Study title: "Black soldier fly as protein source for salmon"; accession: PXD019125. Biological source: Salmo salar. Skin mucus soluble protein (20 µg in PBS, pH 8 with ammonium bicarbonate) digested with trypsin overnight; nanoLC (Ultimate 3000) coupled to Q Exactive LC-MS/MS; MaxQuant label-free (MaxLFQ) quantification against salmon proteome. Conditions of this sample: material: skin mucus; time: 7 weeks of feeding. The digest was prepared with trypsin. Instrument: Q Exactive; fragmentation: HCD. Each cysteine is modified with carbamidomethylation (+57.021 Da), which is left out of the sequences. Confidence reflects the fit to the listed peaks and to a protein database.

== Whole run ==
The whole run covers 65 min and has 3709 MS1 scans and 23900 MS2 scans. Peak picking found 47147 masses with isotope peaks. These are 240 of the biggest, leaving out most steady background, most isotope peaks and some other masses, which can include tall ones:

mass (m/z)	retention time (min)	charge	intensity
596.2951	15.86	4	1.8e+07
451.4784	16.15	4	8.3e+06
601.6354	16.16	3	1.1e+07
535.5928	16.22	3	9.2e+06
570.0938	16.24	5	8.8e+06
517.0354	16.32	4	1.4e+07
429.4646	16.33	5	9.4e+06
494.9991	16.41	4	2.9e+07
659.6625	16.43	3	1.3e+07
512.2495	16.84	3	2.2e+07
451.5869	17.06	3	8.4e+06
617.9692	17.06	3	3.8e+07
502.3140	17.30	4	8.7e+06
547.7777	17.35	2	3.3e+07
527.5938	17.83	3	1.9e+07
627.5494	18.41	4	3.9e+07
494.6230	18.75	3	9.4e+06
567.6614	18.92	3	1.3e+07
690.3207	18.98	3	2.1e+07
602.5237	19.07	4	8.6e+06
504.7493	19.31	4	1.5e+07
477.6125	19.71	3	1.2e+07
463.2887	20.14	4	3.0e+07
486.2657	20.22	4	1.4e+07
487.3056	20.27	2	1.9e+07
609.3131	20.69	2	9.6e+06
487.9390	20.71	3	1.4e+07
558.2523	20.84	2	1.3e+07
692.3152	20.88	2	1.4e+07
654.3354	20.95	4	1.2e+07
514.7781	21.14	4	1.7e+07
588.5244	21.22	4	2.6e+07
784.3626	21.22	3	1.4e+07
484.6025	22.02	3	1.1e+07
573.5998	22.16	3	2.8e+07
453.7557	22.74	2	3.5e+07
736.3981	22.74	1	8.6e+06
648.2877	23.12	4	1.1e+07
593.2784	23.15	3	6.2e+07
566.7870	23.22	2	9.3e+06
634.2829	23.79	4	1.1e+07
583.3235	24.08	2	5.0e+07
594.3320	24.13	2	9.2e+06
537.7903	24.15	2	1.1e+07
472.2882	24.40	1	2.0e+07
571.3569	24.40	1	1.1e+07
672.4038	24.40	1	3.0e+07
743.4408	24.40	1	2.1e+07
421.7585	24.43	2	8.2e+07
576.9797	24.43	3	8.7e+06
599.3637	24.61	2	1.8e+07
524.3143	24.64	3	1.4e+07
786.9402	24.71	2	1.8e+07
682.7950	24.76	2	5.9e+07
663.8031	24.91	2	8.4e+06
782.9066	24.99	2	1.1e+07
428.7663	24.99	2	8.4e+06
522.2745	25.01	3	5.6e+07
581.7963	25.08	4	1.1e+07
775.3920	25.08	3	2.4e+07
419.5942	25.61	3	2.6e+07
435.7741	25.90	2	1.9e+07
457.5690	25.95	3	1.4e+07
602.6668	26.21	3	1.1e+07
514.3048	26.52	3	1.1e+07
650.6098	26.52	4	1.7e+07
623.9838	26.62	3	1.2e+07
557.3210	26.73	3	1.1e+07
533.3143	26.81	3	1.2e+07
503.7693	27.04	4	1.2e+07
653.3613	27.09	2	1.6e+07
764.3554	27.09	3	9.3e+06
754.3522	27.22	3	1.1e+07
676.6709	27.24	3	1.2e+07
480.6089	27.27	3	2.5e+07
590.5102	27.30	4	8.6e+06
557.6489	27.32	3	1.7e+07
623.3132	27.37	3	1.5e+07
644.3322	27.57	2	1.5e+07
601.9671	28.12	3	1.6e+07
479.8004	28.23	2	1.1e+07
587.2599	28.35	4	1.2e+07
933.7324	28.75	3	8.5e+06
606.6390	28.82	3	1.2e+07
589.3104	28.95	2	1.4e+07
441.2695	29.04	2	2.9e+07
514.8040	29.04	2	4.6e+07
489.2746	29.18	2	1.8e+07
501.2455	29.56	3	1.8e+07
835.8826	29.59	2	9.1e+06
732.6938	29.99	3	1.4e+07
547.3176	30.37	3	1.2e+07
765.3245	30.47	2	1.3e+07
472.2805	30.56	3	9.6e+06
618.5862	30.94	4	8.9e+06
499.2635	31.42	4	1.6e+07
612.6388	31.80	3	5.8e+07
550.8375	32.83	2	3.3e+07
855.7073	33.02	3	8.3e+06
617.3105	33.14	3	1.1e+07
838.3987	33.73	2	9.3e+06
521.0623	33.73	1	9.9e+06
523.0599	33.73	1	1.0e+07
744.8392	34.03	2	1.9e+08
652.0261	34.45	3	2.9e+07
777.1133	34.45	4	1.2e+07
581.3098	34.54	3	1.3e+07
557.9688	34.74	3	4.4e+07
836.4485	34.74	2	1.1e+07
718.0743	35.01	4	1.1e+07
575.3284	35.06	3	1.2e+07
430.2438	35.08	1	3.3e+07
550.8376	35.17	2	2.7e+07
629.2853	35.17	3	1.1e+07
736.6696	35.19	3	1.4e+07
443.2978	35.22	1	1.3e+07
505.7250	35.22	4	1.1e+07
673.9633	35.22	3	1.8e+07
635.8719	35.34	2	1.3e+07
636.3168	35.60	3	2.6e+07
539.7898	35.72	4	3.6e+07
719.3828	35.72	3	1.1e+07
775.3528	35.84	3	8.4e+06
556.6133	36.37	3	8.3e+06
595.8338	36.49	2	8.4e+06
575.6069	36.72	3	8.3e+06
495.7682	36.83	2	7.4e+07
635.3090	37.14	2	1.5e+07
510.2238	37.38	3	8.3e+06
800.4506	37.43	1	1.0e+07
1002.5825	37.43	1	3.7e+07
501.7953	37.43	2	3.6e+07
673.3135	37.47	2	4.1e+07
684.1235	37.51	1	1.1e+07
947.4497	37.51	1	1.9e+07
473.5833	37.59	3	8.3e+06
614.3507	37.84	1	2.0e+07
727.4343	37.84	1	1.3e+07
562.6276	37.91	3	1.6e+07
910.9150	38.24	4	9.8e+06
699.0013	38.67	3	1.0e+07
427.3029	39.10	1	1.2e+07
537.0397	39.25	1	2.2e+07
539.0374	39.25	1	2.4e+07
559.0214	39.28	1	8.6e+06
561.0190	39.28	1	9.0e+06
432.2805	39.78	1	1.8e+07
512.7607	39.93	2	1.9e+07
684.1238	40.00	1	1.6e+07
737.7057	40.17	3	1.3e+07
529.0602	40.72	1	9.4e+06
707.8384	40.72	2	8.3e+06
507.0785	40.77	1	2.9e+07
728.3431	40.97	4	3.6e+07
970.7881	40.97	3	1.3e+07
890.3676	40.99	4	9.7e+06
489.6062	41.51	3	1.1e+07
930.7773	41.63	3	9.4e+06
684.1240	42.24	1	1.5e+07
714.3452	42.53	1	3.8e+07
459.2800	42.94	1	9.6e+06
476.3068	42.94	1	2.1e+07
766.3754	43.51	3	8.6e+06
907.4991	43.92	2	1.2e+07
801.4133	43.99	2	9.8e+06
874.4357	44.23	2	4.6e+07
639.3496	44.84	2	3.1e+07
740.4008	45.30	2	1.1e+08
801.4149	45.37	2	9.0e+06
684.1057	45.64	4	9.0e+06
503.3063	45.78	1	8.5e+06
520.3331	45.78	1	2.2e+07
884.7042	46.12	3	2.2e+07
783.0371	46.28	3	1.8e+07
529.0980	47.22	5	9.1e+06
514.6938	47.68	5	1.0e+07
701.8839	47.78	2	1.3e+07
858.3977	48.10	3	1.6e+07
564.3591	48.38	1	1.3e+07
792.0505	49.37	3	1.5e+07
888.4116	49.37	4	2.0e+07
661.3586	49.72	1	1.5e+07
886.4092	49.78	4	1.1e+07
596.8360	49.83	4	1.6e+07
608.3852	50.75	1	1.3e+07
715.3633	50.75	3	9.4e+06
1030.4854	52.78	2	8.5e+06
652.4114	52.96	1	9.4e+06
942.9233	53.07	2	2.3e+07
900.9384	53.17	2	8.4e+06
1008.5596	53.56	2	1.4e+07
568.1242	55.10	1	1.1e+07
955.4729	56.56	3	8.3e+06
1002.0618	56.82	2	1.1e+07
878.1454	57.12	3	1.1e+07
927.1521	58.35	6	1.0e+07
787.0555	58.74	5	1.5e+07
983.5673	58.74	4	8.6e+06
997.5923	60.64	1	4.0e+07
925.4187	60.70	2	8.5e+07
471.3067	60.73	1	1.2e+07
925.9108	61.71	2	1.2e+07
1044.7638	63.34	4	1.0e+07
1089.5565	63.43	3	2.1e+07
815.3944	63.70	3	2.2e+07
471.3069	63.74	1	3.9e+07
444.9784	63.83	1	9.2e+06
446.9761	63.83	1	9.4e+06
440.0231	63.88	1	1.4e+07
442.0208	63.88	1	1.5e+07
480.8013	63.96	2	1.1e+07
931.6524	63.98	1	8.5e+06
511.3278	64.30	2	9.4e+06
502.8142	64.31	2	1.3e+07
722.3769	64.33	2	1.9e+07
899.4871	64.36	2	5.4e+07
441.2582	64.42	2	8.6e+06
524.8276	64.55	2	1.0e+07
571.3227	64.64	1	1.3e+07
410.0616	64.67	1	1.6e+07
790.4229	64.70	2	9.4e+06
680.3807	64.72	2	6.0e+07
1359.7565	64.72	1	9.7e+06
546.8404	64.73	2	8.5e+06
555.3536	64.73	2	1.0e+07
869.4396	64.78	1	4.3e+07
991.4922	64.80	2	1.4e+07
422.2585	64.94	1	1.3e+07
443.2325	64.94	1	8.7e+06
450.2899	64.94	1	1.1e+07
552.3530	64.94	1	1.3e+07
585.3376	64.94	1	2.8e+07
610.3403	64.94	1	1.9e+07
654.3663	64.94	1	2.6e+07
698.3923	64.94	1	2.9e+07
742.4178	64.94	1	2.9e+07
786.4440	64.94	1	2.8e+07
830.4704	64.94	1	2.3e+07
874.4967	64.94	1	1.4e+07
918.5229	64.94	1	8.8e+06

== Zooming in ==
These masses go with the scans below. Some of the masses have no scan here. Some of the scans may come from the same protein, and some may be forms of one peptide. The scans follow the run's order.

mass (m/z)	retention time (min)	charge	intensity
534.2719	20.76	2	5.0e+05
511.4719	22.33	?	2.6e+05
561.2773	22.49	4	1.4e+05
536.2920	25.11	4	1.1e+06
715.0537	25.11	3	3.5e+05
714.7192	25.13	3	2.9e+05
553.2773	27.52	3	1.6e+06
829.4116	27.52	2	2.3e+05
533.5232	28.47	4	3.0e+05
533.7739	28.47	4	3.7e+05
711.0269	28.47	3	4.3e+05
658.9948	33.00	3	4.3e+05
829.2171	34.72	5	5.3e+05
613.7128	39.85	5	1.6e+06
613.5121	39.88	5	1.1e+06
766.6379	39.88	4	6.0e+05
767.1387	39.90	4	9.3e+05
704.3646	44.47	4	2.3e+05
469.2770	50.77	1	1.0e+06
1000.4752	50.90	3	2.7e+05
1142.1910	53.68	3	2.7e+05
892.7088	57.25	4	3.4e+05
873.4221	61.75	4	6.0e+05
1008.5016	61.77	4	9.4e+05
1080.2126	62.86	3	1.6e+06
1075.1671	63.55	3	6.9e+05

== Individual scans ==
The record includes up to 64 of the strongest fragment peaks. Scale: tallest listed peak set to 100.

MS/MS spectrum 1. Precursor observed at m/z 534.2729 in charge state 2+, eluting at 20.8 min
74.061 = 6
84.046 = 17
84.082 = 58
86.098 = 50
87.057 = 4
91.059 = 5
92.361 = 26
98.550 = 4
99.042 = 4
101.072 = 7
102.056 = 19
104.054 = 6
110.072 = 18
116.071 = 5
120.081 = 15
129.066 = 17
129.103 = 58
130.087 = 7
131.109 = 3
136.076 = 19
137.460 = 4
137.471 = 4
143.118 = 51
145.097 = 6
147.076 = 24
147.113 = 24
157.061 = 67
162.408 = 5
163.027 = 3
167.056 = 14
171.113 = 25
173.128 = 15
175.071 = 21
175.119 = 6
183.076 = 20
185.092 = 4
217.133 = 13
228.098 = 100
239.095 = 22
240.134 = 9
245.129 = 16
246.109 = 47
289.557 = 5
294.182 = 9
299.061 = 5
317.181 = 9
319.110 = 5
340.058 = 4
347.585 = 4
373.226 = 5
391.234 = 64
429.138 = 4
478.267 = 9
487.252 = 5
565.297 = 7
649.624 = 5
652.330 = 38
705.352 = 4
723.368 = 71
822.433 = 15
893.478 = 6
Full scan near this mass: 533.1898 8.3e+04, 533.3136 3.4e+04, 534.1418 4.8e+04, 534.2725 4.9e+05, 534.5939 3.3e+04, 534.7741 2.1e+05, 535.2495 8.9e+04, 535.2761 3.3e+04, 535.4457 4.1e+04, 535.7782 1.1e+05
Candidate peptides:
1. SSAVASSSPFK	secure, 99%
Interpreted peaks:
mz,ion
228.098,b(3)-H2O
723.368,y(7)
157.061,b(2)-H2O
391.234,y(3)
84.082,imm K-NH3
129.103,y(1)-H2O
143.118,int AV-CO
246.109,b(3)
652.330,y(6)
171.113,int AV
147.076,a(2)
147.113,y(1)
175.071,b(2)
245.129,int PF
120.081,imm F
822.433,y(8)
217.133,int PF-CO
478.267,y(4)
294.182,y(2)
565.297,y(5)
130.087,y(1)-NH3
893.478,y(9)
373.226,y(3)-H2O
705.352,y(7)-H2O
185.092,int SP

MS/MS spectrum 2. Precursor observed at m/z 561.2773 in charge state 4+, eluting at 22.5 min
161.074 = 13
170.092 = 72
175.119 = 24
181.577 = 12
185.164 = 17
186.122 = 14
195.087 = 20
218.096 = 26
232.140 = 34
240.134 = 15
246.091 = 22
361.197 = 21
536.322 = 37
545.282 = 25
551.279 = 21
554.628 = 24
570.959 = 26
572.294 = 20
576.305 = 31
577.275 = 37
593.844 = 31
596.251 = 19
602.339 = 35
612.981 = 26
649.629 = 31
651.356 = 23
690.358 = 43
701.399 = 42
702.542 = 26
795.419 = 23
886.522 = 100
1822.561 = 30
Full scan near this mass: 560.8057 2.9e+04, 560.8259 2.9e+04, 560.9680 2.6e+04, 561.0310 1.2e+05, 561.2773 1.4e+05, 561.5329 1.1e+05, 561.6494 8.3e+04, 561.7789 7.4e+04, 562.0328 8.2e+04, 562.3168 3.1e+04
Candidate peptides:
1. NMAAQ[+0.9840]HGMVDDGKGKVQIWR	favoured, 65%
2. NMAAQHGMVDDGKGKVQIWR via the M+1 peak	outside chance, 15%
3. N[+0.9840]MAAQHGMVDDGKGKVQIWR	outside chance, 10%
The extra dalton could be deamidation or an isotope peak.
Interpreted peaks under the best match:
mz,ion
886.522,y(7)
701.399,y(5)
536.322,y(9)++
602.339,y(4)
593.844,y(10)++
218.096,a(2)
175.119,y(1)
651.356,y(11)++
246.091,b(2)
361.197,y(2)

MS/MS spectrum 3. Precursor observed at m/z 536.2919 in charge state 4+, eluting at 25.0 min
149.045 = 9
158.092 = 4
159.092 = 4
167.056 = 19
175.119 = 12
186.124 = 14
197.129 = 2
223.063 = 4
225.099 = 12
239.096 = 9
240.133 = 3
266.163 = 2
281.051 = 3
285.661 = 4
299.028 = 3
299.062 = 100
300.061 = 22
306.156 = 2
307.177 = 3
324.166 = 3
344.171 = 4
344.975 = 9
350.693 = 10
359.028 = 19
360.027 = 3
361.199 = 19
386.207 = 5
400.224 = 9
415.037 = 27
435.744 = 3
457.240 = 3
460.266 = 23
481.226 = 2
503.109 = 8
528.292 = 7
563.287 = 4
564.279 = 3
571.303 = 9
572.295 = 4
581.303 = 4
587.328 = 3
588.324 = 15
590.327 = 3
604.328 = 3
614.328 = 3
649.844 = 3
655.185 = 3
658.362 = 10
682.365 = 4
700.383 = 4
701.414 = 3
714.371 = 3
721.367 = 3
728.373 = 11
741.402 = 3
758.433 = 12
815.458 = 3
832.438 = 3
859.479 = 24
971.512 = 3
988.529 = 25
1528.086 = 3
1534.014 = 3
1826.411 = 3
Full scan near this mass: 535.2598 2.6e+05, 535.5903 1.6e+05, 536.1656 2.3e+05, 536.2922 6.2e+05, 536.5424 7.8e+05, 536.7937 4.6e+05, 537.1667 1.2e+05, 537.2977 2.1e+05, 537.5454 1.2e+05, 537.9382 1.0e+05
Candidate peptides:
1. VSHKEFVAAGKETGLQVWR	secure, 99%
Interpreted peaks:
mz,ion
988.529,y(8)
859.479,y(7)
460.266,y(3)
361.199,y(2)
588.324,y(4)
175.119,y(1)
758.433,y(6)
728.373,b(6)
658.362,y(12)++
571.303,y(4)-NH3
581.303,b(5)
700.383,a(6)
344.171,y(2)-NH3
159.092,imm W
158.092,y(1)-NH3
563.287,b(5)-H2O
701.414,y(5)
587.328,y(10)++
649.844,y(12)-NH3++
564.279,b(5)-NH3
741.402,y(6)-NH3
324.166,b(3)
721.367,b(14)++
614.328,y(11)-NH3++
306.156,b(3)-H2O

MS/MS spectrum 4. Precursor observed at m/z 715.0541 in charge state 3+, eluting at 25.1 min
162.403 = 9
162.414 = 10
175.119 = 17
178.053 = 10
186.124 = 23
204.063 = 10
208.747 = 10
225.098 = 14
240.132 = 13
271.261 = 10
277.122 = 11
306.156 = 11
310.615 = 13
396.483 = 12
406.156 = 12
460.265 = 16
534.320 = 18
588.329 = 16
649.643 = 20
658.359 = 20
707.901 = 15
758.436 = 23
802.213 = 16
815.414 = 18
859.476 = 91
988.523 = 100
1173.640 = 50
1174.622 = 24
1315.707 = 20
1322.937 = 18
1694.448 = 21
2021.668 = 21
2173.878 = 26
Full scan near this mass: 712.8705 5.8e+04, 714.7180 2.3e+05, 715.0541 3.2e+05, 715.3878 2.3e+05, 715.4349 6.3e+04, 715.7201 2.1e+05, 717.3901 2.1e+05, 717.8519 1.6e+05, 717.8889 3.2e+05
Candidate peptides:
1. VSHKEFVAAGKETGLQVWR via the M+1 peak	secure, 99%
Interpreted peaks:
mz,ion
988.523,y(8)
859.476,y(7)
1173.640,y(10)
186.124,int GK
758.436,y(6)
658.359,y(12)++
1315.707,y(12)
175.119,y(1)
588.329,y(4)
460.265,y(3)
707.901,y(13)++
225.098,int SH
306.156,b(3)-H2O

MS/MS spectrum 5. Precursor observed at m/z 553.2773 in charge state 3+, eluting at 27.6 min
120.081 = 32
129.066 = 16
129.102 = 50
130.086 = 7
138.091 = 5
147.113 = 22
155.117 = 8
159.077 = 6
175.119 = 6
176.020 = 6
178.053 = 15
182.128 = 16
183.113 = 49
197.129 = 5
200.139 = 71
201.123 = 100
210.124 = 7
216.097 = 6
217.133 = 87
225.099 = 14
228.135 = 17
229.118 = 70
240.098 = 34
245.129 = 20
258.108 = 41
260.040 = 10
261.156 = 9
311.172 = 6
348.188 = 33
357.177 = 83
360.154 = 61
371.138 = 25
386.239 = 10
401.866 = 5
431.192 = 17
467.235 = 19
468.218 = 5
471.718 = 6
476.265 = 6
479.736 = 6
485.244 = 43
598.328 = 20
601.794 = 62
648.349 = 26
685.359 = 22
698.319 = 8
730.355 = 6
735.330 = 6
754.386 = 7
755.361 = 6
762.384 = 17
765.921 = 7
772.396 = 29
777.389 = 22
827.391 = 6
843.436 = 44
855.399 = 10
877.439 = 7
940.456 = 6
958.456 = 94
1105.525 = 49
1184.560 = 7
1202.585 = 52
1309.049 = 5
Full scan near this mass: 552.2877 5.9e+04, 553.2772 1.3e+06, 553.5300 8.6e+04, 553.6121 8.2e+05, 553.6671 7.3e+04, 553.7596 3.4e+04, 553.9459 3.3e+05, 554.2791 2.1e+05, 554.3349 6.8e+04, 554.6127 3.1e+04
Candidate peptides:
1. VEQVPFDASSLHSNK	secure, 99%
Interpreted peaks:
mz,ion
201.123,a(2)
958.456,y(9)
217.133,int PF-CO
357.177,b(3)
200.139,int QV-CO
229.118,b(2)
601.794,y(11)++
360.154,int PFD
1202.585,y(11)
129.102,y(1)-H2O
1105.525,y(10)
843.436,y(8)
485.244,y(4)
258.108,int EQ
240.098,int EQ-H2O
348.188,y(3)
120.081,imm F
772.396,y(7)
685.359,y(6)
147.113,y(1)
245.129,int PF
598.328,y(5)
467.235,y(4)-H2O
228.135,int QV
431.192,int PFDA
225.099,int HS
261.156,y(2)
754.386,y(7)-H2O
1184.560,y(11)-H2O
130.086,y(1)-NH3
940.456,y(9)-H2O
755.361,y(7)-NH3
479.736,y(9)++
159.077,int AS
197.129,int VP
468.218,y(4)-NH3

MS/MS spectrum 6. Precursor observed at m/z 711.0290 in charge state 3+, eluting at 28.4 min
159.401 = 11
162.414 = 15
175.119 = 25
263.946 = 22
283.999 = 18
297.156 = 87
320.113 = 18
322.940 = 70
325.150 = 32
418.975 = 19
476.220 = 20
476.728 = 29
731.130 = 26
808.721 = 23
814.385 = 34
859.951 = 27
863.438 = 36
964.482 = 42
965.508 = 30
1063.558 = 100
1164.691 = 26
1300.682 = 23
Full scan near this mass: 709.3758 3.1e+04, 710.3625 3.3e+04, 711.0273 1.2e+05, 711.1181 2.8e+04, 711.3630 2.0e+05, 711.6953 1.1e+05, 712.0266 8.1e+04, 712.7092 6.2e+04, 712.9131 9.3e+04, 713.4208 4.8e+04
Candidate peptides:
1. QGGVASGFQHVVTNDMTVKR	probable, 90%
Interpreted peaks:
mz,ion
1063.558,y(9)
964.482,y(8)
863.438,y(7)
814.385,b(9)-H2O
325.150,b(4)-NH3
859.951,y(15)++
175.119,y(1)
476.220,b(10)-H2O++

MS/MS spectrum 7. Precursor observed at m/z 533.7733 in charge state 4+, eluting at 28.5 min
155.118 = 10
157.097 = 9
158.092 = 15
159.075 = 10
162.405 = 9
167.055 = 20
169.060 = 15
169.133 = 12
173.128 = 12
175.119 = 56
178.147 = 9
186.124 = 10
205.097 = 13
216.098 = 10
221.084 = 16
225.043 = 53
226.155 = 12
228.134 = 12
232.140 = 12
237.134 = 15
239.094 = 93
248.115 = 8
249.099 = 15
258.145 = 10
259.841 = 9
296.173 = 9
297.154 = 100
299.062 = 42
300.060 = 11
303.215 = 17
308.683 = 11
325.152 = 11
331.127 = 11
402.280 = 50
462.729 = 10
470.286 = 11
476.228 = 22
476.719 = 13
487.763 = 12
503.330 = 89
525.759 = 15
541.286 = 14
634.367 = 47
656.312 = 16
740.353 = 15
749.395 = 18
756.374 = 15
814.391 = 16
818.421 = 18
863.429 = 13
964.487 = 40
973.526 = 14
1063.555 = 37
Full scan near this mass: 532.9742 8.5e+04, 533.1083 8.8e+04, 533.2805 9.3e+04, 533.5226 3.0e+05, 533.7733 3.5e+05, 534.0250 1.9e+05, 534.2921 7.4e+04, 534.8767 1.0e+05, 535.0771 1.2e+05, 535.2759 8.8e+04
Candidate peptides:
1. QGGVASGFQHVVTNDMTVKR via the M+1 peak	probable, 90%
Interpreted peaks:
mz,ion
503.330,y(4)
175.119,y(1)
402.280,y(3)
634.367,y(5)
964.487,y(8)
1063.555,y(9)
476.228,b(10)-H2O++
749.395,y(6)
303.215,y(2)
814.391,b(9)-H2O
740.353,b(15)-H2O++
525.759,b(11)-H2O++
169.060,b(2)-NH3
158.092,a(2)
237.134,int HV
476.719,b(10)-NH3++
205.097,int GF
863.429,y(7)
228.134,int GVA
325.152,b(4)-NH3
308.683,y(5)-H2O++
159.075,int AS
258.145,int VAS
216.098,int TN
157.097,int GV

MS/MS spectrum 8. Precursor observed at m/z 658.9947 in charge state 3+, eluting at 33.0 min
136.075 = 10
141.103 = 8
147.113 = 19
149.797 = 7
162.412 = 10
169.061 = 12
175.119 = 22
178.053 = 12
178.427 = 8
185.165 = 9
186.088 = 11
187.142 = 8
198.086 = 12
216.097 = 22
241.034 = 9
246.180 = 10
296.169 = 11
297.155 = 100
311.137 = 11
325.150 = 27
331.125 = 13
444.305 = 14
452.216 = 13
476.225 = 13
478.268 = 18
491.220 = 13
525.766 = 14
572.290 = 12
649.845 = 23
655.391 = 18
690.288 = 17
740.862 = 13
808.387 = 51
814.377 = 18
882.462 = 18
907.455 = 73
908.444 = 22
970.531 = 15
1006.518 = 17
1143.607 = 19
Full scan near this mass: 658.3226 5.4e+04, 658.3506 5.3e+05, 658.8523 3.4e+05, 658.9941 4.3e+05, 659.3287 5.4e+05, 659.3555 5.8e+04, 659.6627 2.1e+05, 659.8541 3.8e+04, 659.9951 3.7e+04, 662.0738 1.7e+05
Candidate peptides:
1. QGGVASGFQHVVTNDMTVK	secure, 99%
Interpreted peaks:
mz,ion
297.155,y(5)++
907.455,y(8)
808.387,y(7)
325.150,b(4)-NH3
216.097,int TN
147.113,y(1)
814.377,b(9)-H2O
478.268,y(4)
1006.518,y(9)
525.766,b(11)-H2O++
476.225,b(10)-H2O++
331.125,int TND
572.290,y(10)++
198.086,int TN-H2O
169.061,b(2)-NH3
186.088,b(2)
246.180,y(2)

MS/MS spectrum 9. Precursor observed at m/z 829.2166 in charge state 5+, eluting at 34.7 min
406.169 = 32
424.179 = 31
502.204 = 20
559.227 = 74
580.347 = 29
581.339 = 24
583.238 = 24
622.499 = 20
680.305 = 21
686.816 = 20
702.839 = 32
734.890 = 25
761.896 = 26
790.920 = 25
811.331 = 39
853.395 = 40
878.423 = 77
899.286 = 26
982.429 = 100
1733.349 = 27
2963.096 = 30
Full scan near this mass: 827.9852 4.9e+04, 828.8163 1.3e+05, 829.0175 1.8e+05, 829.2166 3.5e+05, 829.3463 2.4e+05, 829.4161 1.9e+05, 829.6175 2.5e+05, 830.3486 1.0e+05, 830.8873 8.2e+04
Candidate peptides:
1. LHMVEDGAEPQALTEALGPKPSIPPGTPDDEKVDTSNRK via the M+2 peak	uncertain, 55%
2. something else	uncertain, 45%
Interpreted peaks:
mz,ion
982.429,b(9)
878.423,y(16)++
853.395,b(8)
583.238,int PGTPDD

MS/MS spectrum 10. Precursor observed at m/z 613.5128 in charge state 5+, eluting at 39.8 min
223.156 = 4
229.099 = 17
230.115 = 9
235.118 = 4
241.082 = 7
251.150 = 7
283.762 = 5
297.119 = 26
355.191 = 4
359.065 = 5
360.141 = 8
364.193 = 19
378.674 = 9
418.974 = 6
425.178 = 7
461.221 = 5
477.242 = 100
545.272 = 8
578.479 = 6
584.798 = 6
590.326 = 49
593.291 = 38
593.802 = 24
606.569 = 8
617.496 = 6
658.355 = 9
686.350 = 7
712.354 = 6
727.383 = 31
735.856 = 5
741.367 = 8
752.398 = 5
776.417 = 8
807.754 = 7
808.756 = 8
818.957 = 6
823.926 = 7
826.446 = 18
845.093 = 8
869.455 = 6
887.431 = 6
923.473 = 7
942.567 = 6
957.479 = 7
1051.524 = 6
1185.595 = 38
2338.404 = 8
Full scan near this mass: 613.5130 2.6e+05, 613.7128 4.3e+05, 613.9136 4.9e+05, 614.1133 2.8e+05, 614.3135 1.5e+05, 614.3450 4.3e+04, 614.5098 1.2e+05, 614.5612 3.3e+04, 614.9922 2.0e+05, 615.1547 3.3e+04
Candidate peptides:
1. VTQGQEPPHLMSLFQGKPMMVHIGGTSR	probable, 90%
Interpreted peaks:
mz,ion
477.242,y(5)
590.326,y(6)
593.291,y(11)++
1185.595,y(11)
727.383,y(7)
364.193,y(7)++
826.446,y(8)
229.099,int PM
230.115,y(5)-H2O++
741.367,y(14)-NH3++
360.141,int PMM
807.754,y(22)+++
923.473,y(17)++
251.150,int HL
957.479,y(9)
235.118,int PH
223.156,int HL-CO
355.191,y(7)-H2O++

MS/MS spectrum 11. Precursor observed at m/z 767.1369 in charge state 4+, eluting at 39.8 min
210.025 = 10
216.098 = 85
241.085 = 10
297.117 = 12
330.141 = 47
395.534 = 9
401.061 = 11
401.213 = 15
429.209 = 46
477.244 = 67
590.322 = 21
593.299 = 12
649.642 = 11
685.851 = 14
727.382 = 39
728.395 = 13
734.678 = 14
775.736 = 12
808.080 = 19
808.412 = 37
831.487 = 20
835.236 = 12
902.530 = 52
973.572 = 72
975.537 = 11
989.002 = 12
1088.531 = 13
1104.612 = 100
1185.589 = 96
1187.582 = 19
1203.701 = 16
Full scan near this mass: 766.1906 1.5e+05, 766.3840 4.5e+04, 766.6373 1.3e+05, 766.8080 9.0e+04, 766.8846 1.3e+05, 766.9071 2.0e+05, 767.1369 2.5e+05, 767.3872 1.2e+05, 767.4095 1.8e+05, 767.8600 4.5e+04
Candidate peptides:
1. VTQGQEPPHLMSLFQGKPMMVHIGGTSR via the M+2 peak	uncertain, 55%
2. VTQGQ[+0.9840]EPPHLMSLFQGKPMMVHIGGTSR via the M+1 peak	outside chance, 15%
3. VTQ[+0.9840]GQEPPHLMSLFQGKPMMVHIGGTSR via the M+1 peak	outside chance, 10%
4. VTQGQEPPHLMSLFQ[+0.9840]GKPMMVHIGGTSR via the M+1 peak	outside chance, 10%
The extra dalton could be deamidation or an isotope peak.
Interpreted peaks under the best match:
mz,ion
1185.589,y(11)
216.098,int GGT
477.244,y(5)
727.382,y(7)
590.322,y(6)
685.851,y(13)++
1088.531,y(10)
593.299,y(11)++
989.002,y(18)++

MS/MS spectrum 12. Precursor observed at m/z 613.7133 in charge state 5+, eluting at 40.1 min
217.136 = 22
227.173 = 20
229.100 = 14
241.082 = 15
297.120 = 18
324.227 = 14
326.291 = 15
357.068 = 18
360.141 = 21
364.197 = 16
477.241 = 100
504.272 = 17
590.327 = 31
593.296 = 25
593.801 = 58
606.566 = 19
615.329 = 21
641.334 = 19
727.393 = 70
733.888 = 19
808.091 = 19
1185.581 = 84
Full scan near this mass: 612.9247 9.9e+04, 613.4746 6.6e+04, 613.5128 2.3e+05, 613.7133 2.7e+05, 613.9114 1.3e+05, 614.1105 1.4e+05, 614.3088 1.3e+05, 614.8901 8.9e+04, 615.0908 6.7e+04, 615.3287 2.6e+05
Candidate peptides:
1. VTQGQEPPHLMSLFQGKPMMVHIGGTSR via the M+1 peak	uncertain, 60%
2. something else	uncertain, 40%
Interpreted peaks:
mz,ion
477.241,y(5)
1185.581,y(11)
727.393,y(7)
593.801,y(11)++ M+1
590.327,y(6)
593.296,y(11)++
360.141,int PMM
364.197,y(7)++
229.100,int PM

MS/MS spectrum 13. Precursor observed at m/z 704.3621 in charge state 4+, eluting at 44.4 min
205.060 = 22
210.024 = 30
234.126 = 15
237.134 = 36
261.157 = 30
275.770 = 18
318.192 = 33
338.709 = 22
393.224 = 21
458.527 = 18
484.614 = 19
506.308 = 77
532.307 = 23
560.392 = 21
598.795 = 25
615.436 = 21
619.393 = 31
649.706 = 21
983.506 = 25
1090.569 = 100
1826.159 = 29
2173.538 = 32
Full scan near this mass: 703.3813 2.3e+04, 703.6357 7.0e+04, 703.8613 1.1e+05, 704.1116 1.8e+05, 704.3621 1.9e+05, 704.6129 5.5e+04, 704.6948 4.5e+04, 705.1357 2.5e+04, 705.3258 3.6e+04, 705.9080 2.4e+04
Candidate peptides:
1. HVVGILGGSASDVSEGKEPAGFWSALGGK via the M+2 peak	probable, 90%
Interpreted peaks:
mz,ion
1090.569,y(11)
506.308,b(5)
237.134,b(2)
318.192,b(3)-H2O
619.393,b(6)
261.157,y(3)
532.307,y(6)
338.709,b(7)++
393.224,b(4)

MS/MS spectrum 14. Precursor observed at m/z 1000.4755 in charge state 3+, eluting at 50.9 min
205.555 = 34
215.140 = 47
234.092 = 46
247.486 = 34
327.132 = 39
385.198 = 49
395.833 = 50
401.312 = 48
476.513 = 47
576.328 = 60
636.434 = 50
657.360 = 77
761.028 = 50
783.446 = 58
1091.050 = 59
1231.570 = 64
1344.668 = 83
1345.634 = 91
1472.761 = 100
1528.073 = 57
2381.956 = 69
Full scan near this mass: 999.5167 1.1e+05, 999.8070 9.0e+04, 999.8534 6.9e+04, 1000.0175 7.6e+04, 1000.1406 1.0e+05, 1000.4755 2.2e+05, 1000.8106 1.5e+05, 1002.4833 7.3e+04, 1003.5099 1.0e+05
Candidate peptides:
1. CTQDELAASAFMTVKLDDSMGGAPVQVR via the M+2 peak	uncertain, 60%
2. something else	uncertain, 40%
Interpreted peaks:
mz,ion
1472.761,y(14)
1344.668,y(13)
1231.570,y(12)
783.446,y(8)
234.092,a(2)

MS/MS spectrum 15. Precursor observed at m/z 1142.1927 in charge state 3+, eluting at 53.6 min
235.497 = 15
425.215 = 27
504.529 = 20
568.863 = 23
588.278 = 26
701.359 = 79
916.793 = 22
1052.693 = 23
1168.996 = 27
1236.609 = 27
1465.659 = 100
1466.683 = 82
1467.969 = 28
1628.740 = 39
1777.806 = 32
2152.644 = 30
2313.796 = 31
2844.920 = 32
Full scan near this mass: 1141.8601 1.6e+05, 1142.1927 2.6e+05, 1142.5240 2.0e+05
Candidate peptides:
1. VEDGDKVAVDPSSYGQFYGGDCYLVLYSYR via the M+2 peak	uncertain, 60%
2. something else	uncertain, 40%
Interpreted peaks:
mz,ion
1465.659,y(12)
701.359,y(5)
1628.740,y(13)
1777.806,b(17)-NH3
425.215,y(3)
1236.609,y(9)
588.278,y(4)

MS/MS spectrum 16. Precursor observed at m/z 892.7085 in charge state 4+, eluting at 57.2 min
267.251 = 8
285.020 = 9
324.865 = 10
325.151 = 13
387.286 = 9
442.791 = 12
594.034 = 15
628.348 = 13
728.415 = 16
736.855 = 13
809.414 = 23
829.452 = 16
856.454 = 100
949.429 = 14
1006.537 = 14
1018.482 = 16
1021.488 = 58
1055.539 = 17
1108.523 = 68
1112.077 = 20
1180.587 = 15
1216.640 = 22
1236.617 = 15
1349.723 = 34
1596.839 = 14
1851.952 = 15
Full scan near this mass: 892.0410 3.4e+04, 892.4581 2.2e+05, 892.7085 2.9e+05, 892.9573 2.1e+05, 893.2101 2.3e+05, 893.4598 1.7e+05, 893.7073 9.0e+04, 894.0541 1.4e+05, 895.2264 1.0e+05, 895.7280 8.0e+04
Candidate peptides:
1. ATRAVEVEPSASFLNANDVFVLKSPDAMFVWR via the M+1 peak	uncertain, 50%
2. something else	uncertain, 50%
Interpreted peaks:
mz,ion
856.454,b(8)
1108.523,y(9)
1021.488,y(8)
1349.723,y(11)
809.414,y(6)
1236.617,y(10)
1180.587,b(12)-H2O
628.348,b(6)

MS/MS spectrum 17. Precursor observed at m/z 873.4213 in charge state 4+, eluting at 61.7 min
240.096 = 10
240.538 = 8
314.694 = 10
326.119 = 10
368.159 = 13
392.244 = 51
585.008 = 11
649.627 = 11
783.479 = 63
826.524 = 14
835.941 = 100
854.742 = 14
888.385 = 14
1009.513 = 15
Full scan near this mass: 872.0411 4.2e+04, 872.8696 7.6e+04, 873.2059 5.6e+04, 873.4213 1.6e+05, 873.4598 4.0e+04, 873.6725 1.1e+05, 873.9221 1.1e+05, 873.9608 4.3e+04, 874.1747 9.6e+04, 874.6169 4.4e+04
Candidate peptides:
1. QGAEPPTFTGWFQAWDPKMWETDPLERIR via the M+1 peak	uncertain, 60%
2. something else	uncertain, 40%
Interpreted peaks:
mz,ion
835.941,y(13)++
783.479,y(6)
392.244,y(6)++
368.159,b(4)-H2O
240.096,b(3)-NH3

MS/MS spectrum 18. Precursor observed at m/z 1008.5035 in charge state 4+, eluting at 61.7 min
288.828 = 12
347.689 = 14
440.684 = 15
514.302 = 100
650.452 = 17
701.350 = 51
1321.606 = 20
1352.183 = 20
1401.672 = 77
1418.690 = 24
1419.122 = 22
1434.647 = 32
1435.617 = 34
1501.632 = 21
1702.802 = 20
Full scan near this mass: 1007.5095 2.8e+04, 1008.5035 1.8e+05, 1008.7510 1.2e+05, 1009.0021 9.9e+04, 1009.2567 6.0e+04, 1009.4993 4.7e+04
Candidate peptides:
1. GLPISTIKQGAEPPTFTGWFQAWDPKMWETDPLER via the M+1 peak	uncertain, 60%
2. something else	uncertain, 40%
Interpreted peaks:
mz,ion
514.302,y(4)
1401.672,y(11)
701.350,y(11)++
1702.802,y(13)

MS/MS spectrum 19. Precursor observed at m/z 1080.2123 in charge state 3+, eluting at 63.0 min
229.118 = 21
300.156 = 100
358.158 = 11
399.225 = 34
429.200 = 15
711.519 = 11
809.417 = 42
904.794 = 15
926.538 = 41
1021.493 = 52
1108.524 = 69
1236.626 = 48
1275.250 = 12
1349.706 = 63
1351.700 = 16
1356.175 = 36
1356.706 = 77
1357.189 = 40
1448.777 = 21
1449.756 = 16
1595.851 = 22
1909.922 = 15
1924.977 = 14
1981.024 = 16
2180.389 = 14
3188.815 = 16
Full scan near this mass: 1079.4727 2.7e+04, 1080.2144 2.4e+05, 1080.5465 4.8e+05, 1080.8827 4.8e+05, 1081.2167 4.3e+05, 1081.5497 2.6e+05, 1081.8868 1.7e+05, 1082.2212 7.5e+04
Candidate peptides:
1. AVEVEPSASFLNANDVFVLKSPDAMFVWR	probable, 90%
Interpreted peaks:
mz,ion
300.156,b(3)
1108.524,y(9)
1349.706,y(11)
1021.493,y(8)
1236.626,y(10)
809.417,y(6)
1356.175,y(24)++
399.225,b(4)
1595.851,y(13)
1448.777,y(12)
229.118,int VE

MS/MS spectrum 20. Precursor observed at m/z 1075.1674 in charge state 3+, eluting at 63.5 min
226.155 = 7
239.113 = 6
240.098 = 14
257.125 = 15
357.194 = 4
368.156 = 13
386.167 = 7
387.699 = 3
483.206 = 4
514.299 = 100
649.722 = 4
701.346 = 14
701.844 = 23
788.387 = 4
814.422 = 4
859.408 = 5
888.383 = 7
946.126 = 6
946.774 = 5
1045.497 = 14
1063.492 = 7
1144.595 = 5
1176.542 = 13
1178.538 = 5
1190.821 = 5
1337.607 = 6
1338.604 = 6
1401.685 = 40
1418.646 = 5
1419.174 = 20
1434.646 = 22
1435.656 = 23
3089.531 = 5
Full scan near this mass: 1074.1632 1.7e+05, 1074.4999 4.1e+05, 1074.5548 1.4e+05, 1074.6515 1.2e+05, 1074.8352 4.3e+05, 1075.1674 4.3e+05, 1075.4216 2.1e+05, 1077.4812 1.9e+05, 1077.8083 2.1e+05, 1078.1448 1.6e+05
Candidate peptides:
1. QGAEPPTFTGWFQAWDPKMWETDPLER via the M+3 peak	probable, 85%
2. something else	outside chance, 15%
Interpreted peaks:
mz,ion
514.299,y(4)
1401.685,y(11)
701.844,y(11)++ M+1
257.125,b(3)
1045.497,y(8)
240.098,b(3)-NH3
701.346,y(11)++
1176.542,y(9)
368.156,b(4)-H2O
386.167,b(4)
226.155,int PK
239.113,b(3)-H2O
357.194,int PKM

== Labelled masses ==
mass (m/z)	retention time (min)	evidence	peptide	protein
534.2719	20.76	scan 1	SSAVASSSPFK	Macrophage-capping protein (A0A1S3LWQ4)
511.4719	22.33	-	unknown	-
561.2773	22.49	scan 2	NMAAQ[+0.9840]HGMVDDGKGKVQIWR (uncertain)	Macrophage-capping protein (A0A1S3LWQ4)
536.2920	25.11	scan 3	VSHKEFVAAGKETGLQVWR	Macrophage-capping protein (A0A1S3LWQ4)
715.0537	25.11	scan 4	VSHKEFVAAGKETGLQVWR via the M+1 peak	Macrophage-capping protein (A0A1S3LWQ4)
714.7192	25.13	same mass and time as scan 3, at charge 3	VSHKEFVAAGKETGLQVWR	Macrophage-capping protein (A0A1S3LWQ4)
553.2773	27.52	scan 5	VEQVPFDASSLHSNK	Macrophage-capping protein (A0A1S3LWQ4)
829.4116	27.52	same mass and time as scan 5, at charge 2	VEQVPFDASSLHSNK	Macrophage-capping protein (A0A1S3LWQ4)
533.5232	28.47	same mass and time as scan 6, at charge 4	QGGVASGFQHVVTNDMTVKR	Macrophage-capping protein (A0A1S3LWQ4)
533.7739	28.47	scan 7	QGGVASGFQHVVTNDMTVKR via the M+1 peak	Macrophage-capping protein (A0A1S3LWQ4)
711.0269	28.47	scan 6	QGGVASGFQHVVTNDMTVKR	Macrophage-capping protein (A0A1S3LWQ4)
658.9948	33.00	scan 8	QGGVASGFQHVVTNDMTVK	Macrophage-capping protein (A0A1S3LWQ4)
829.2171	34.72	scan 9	LHMVEDGAEPQALTEALGPKPSIPPGTPDDEKVDTSNRK via the M+2 peak (uncertain)	Macrophage-capping protein (A0A1S3LWQ4), if the peptide is right
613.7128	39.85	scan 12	VTQGQEPPHLMSLFQGKPMMVHIGGTSR via the M+1 peak (uncertain)	Macrophage-capping protein (A0A1S3LWQ4), if the peptide is right
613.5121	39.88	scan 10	VTQGQEPPHLMSLFQGKPMMVHIGGTSR	Macrophage-capping protein (A0A1S3LWQ4)
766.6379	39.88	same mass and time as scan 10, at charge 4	VTQGQEPPHLMSLFQGKPMMVHIGGTSR	Macrophage-capping protein (A0A1S3LWQ4)
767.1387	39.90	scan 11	VTQGQEPPHLMSLFQGKPMMVHIGGTSR via the M+2 peak (uncertain)	Macrophage-capping protein (A0A1S3LWQ4)
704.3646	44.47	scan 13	HVVGILGGSASDVSEGKEPAGFWSALGGK via the M+2 peak	Macrophage-capping protein (A0A1S3LWQ4)
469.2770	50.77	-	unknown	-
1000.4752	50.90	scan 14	CTQDELAASAFMTVKLDDSMGGAPVQVR via the M+2 peak (uncertain)	Macrophage-capping protein (A0A1S3LWQ4), if the peptide is right
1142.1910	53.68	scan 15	VEDGDKVAVDPSSYGQFYGGDCYLVLYSYR via the M+2 peak (uncertain)	Macrophage-capping protein (A0A1S3LWQ4), if the peptide is right
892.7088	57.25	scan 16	ATRAVEVEPSASFLNANDVFVLKSPDAMFVWR via the M+1 peak (uncertain)	Macrophage-capping protein (A0A1S3LWQ4), if the peptide is right
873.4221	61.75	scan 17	QGAEPPTFTGWFQAWDPKMWETDPLERIR via the M+1 peak (uncertain)	Macrophage-capping protein (A0A1S3LWQ4), if the peptide is right
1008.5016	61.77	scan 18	GLPISTIKQGAEPPTFTGWFQAWDPKMWETDPLER via the M+1 peak (uncertain)	Macrophage-capping protein (A0A1S3LWQ4), if the peptide is right
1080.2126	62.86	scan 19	AVEVEPSASFLNANDVFVLKSPDAMFVWR	Macrophage-capping protein (A0A1S3LWQ4)
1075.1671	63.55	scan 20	QGAEPPTFTGWFQAWDPKMWETDPLER via the M+3 peak	Macrophage-capping protein (A0A1S3LWQ4)

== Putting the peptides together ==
- Scans 1, 2, 3, 4, 5, 6, 7, 8, 10, 11, 13, 19 and 20: 10 peptides of Macrophage-capping protein (LOC106568976, A0A1S3LWQ4). These scans cover residues 2-20, 113-132, 256-266, 361-395, 470-497, 522-550, 564-592 and 689-715 of its 720 residues. Scans 9, 12, 14, 15, 16, 17 and 18 may belong here too.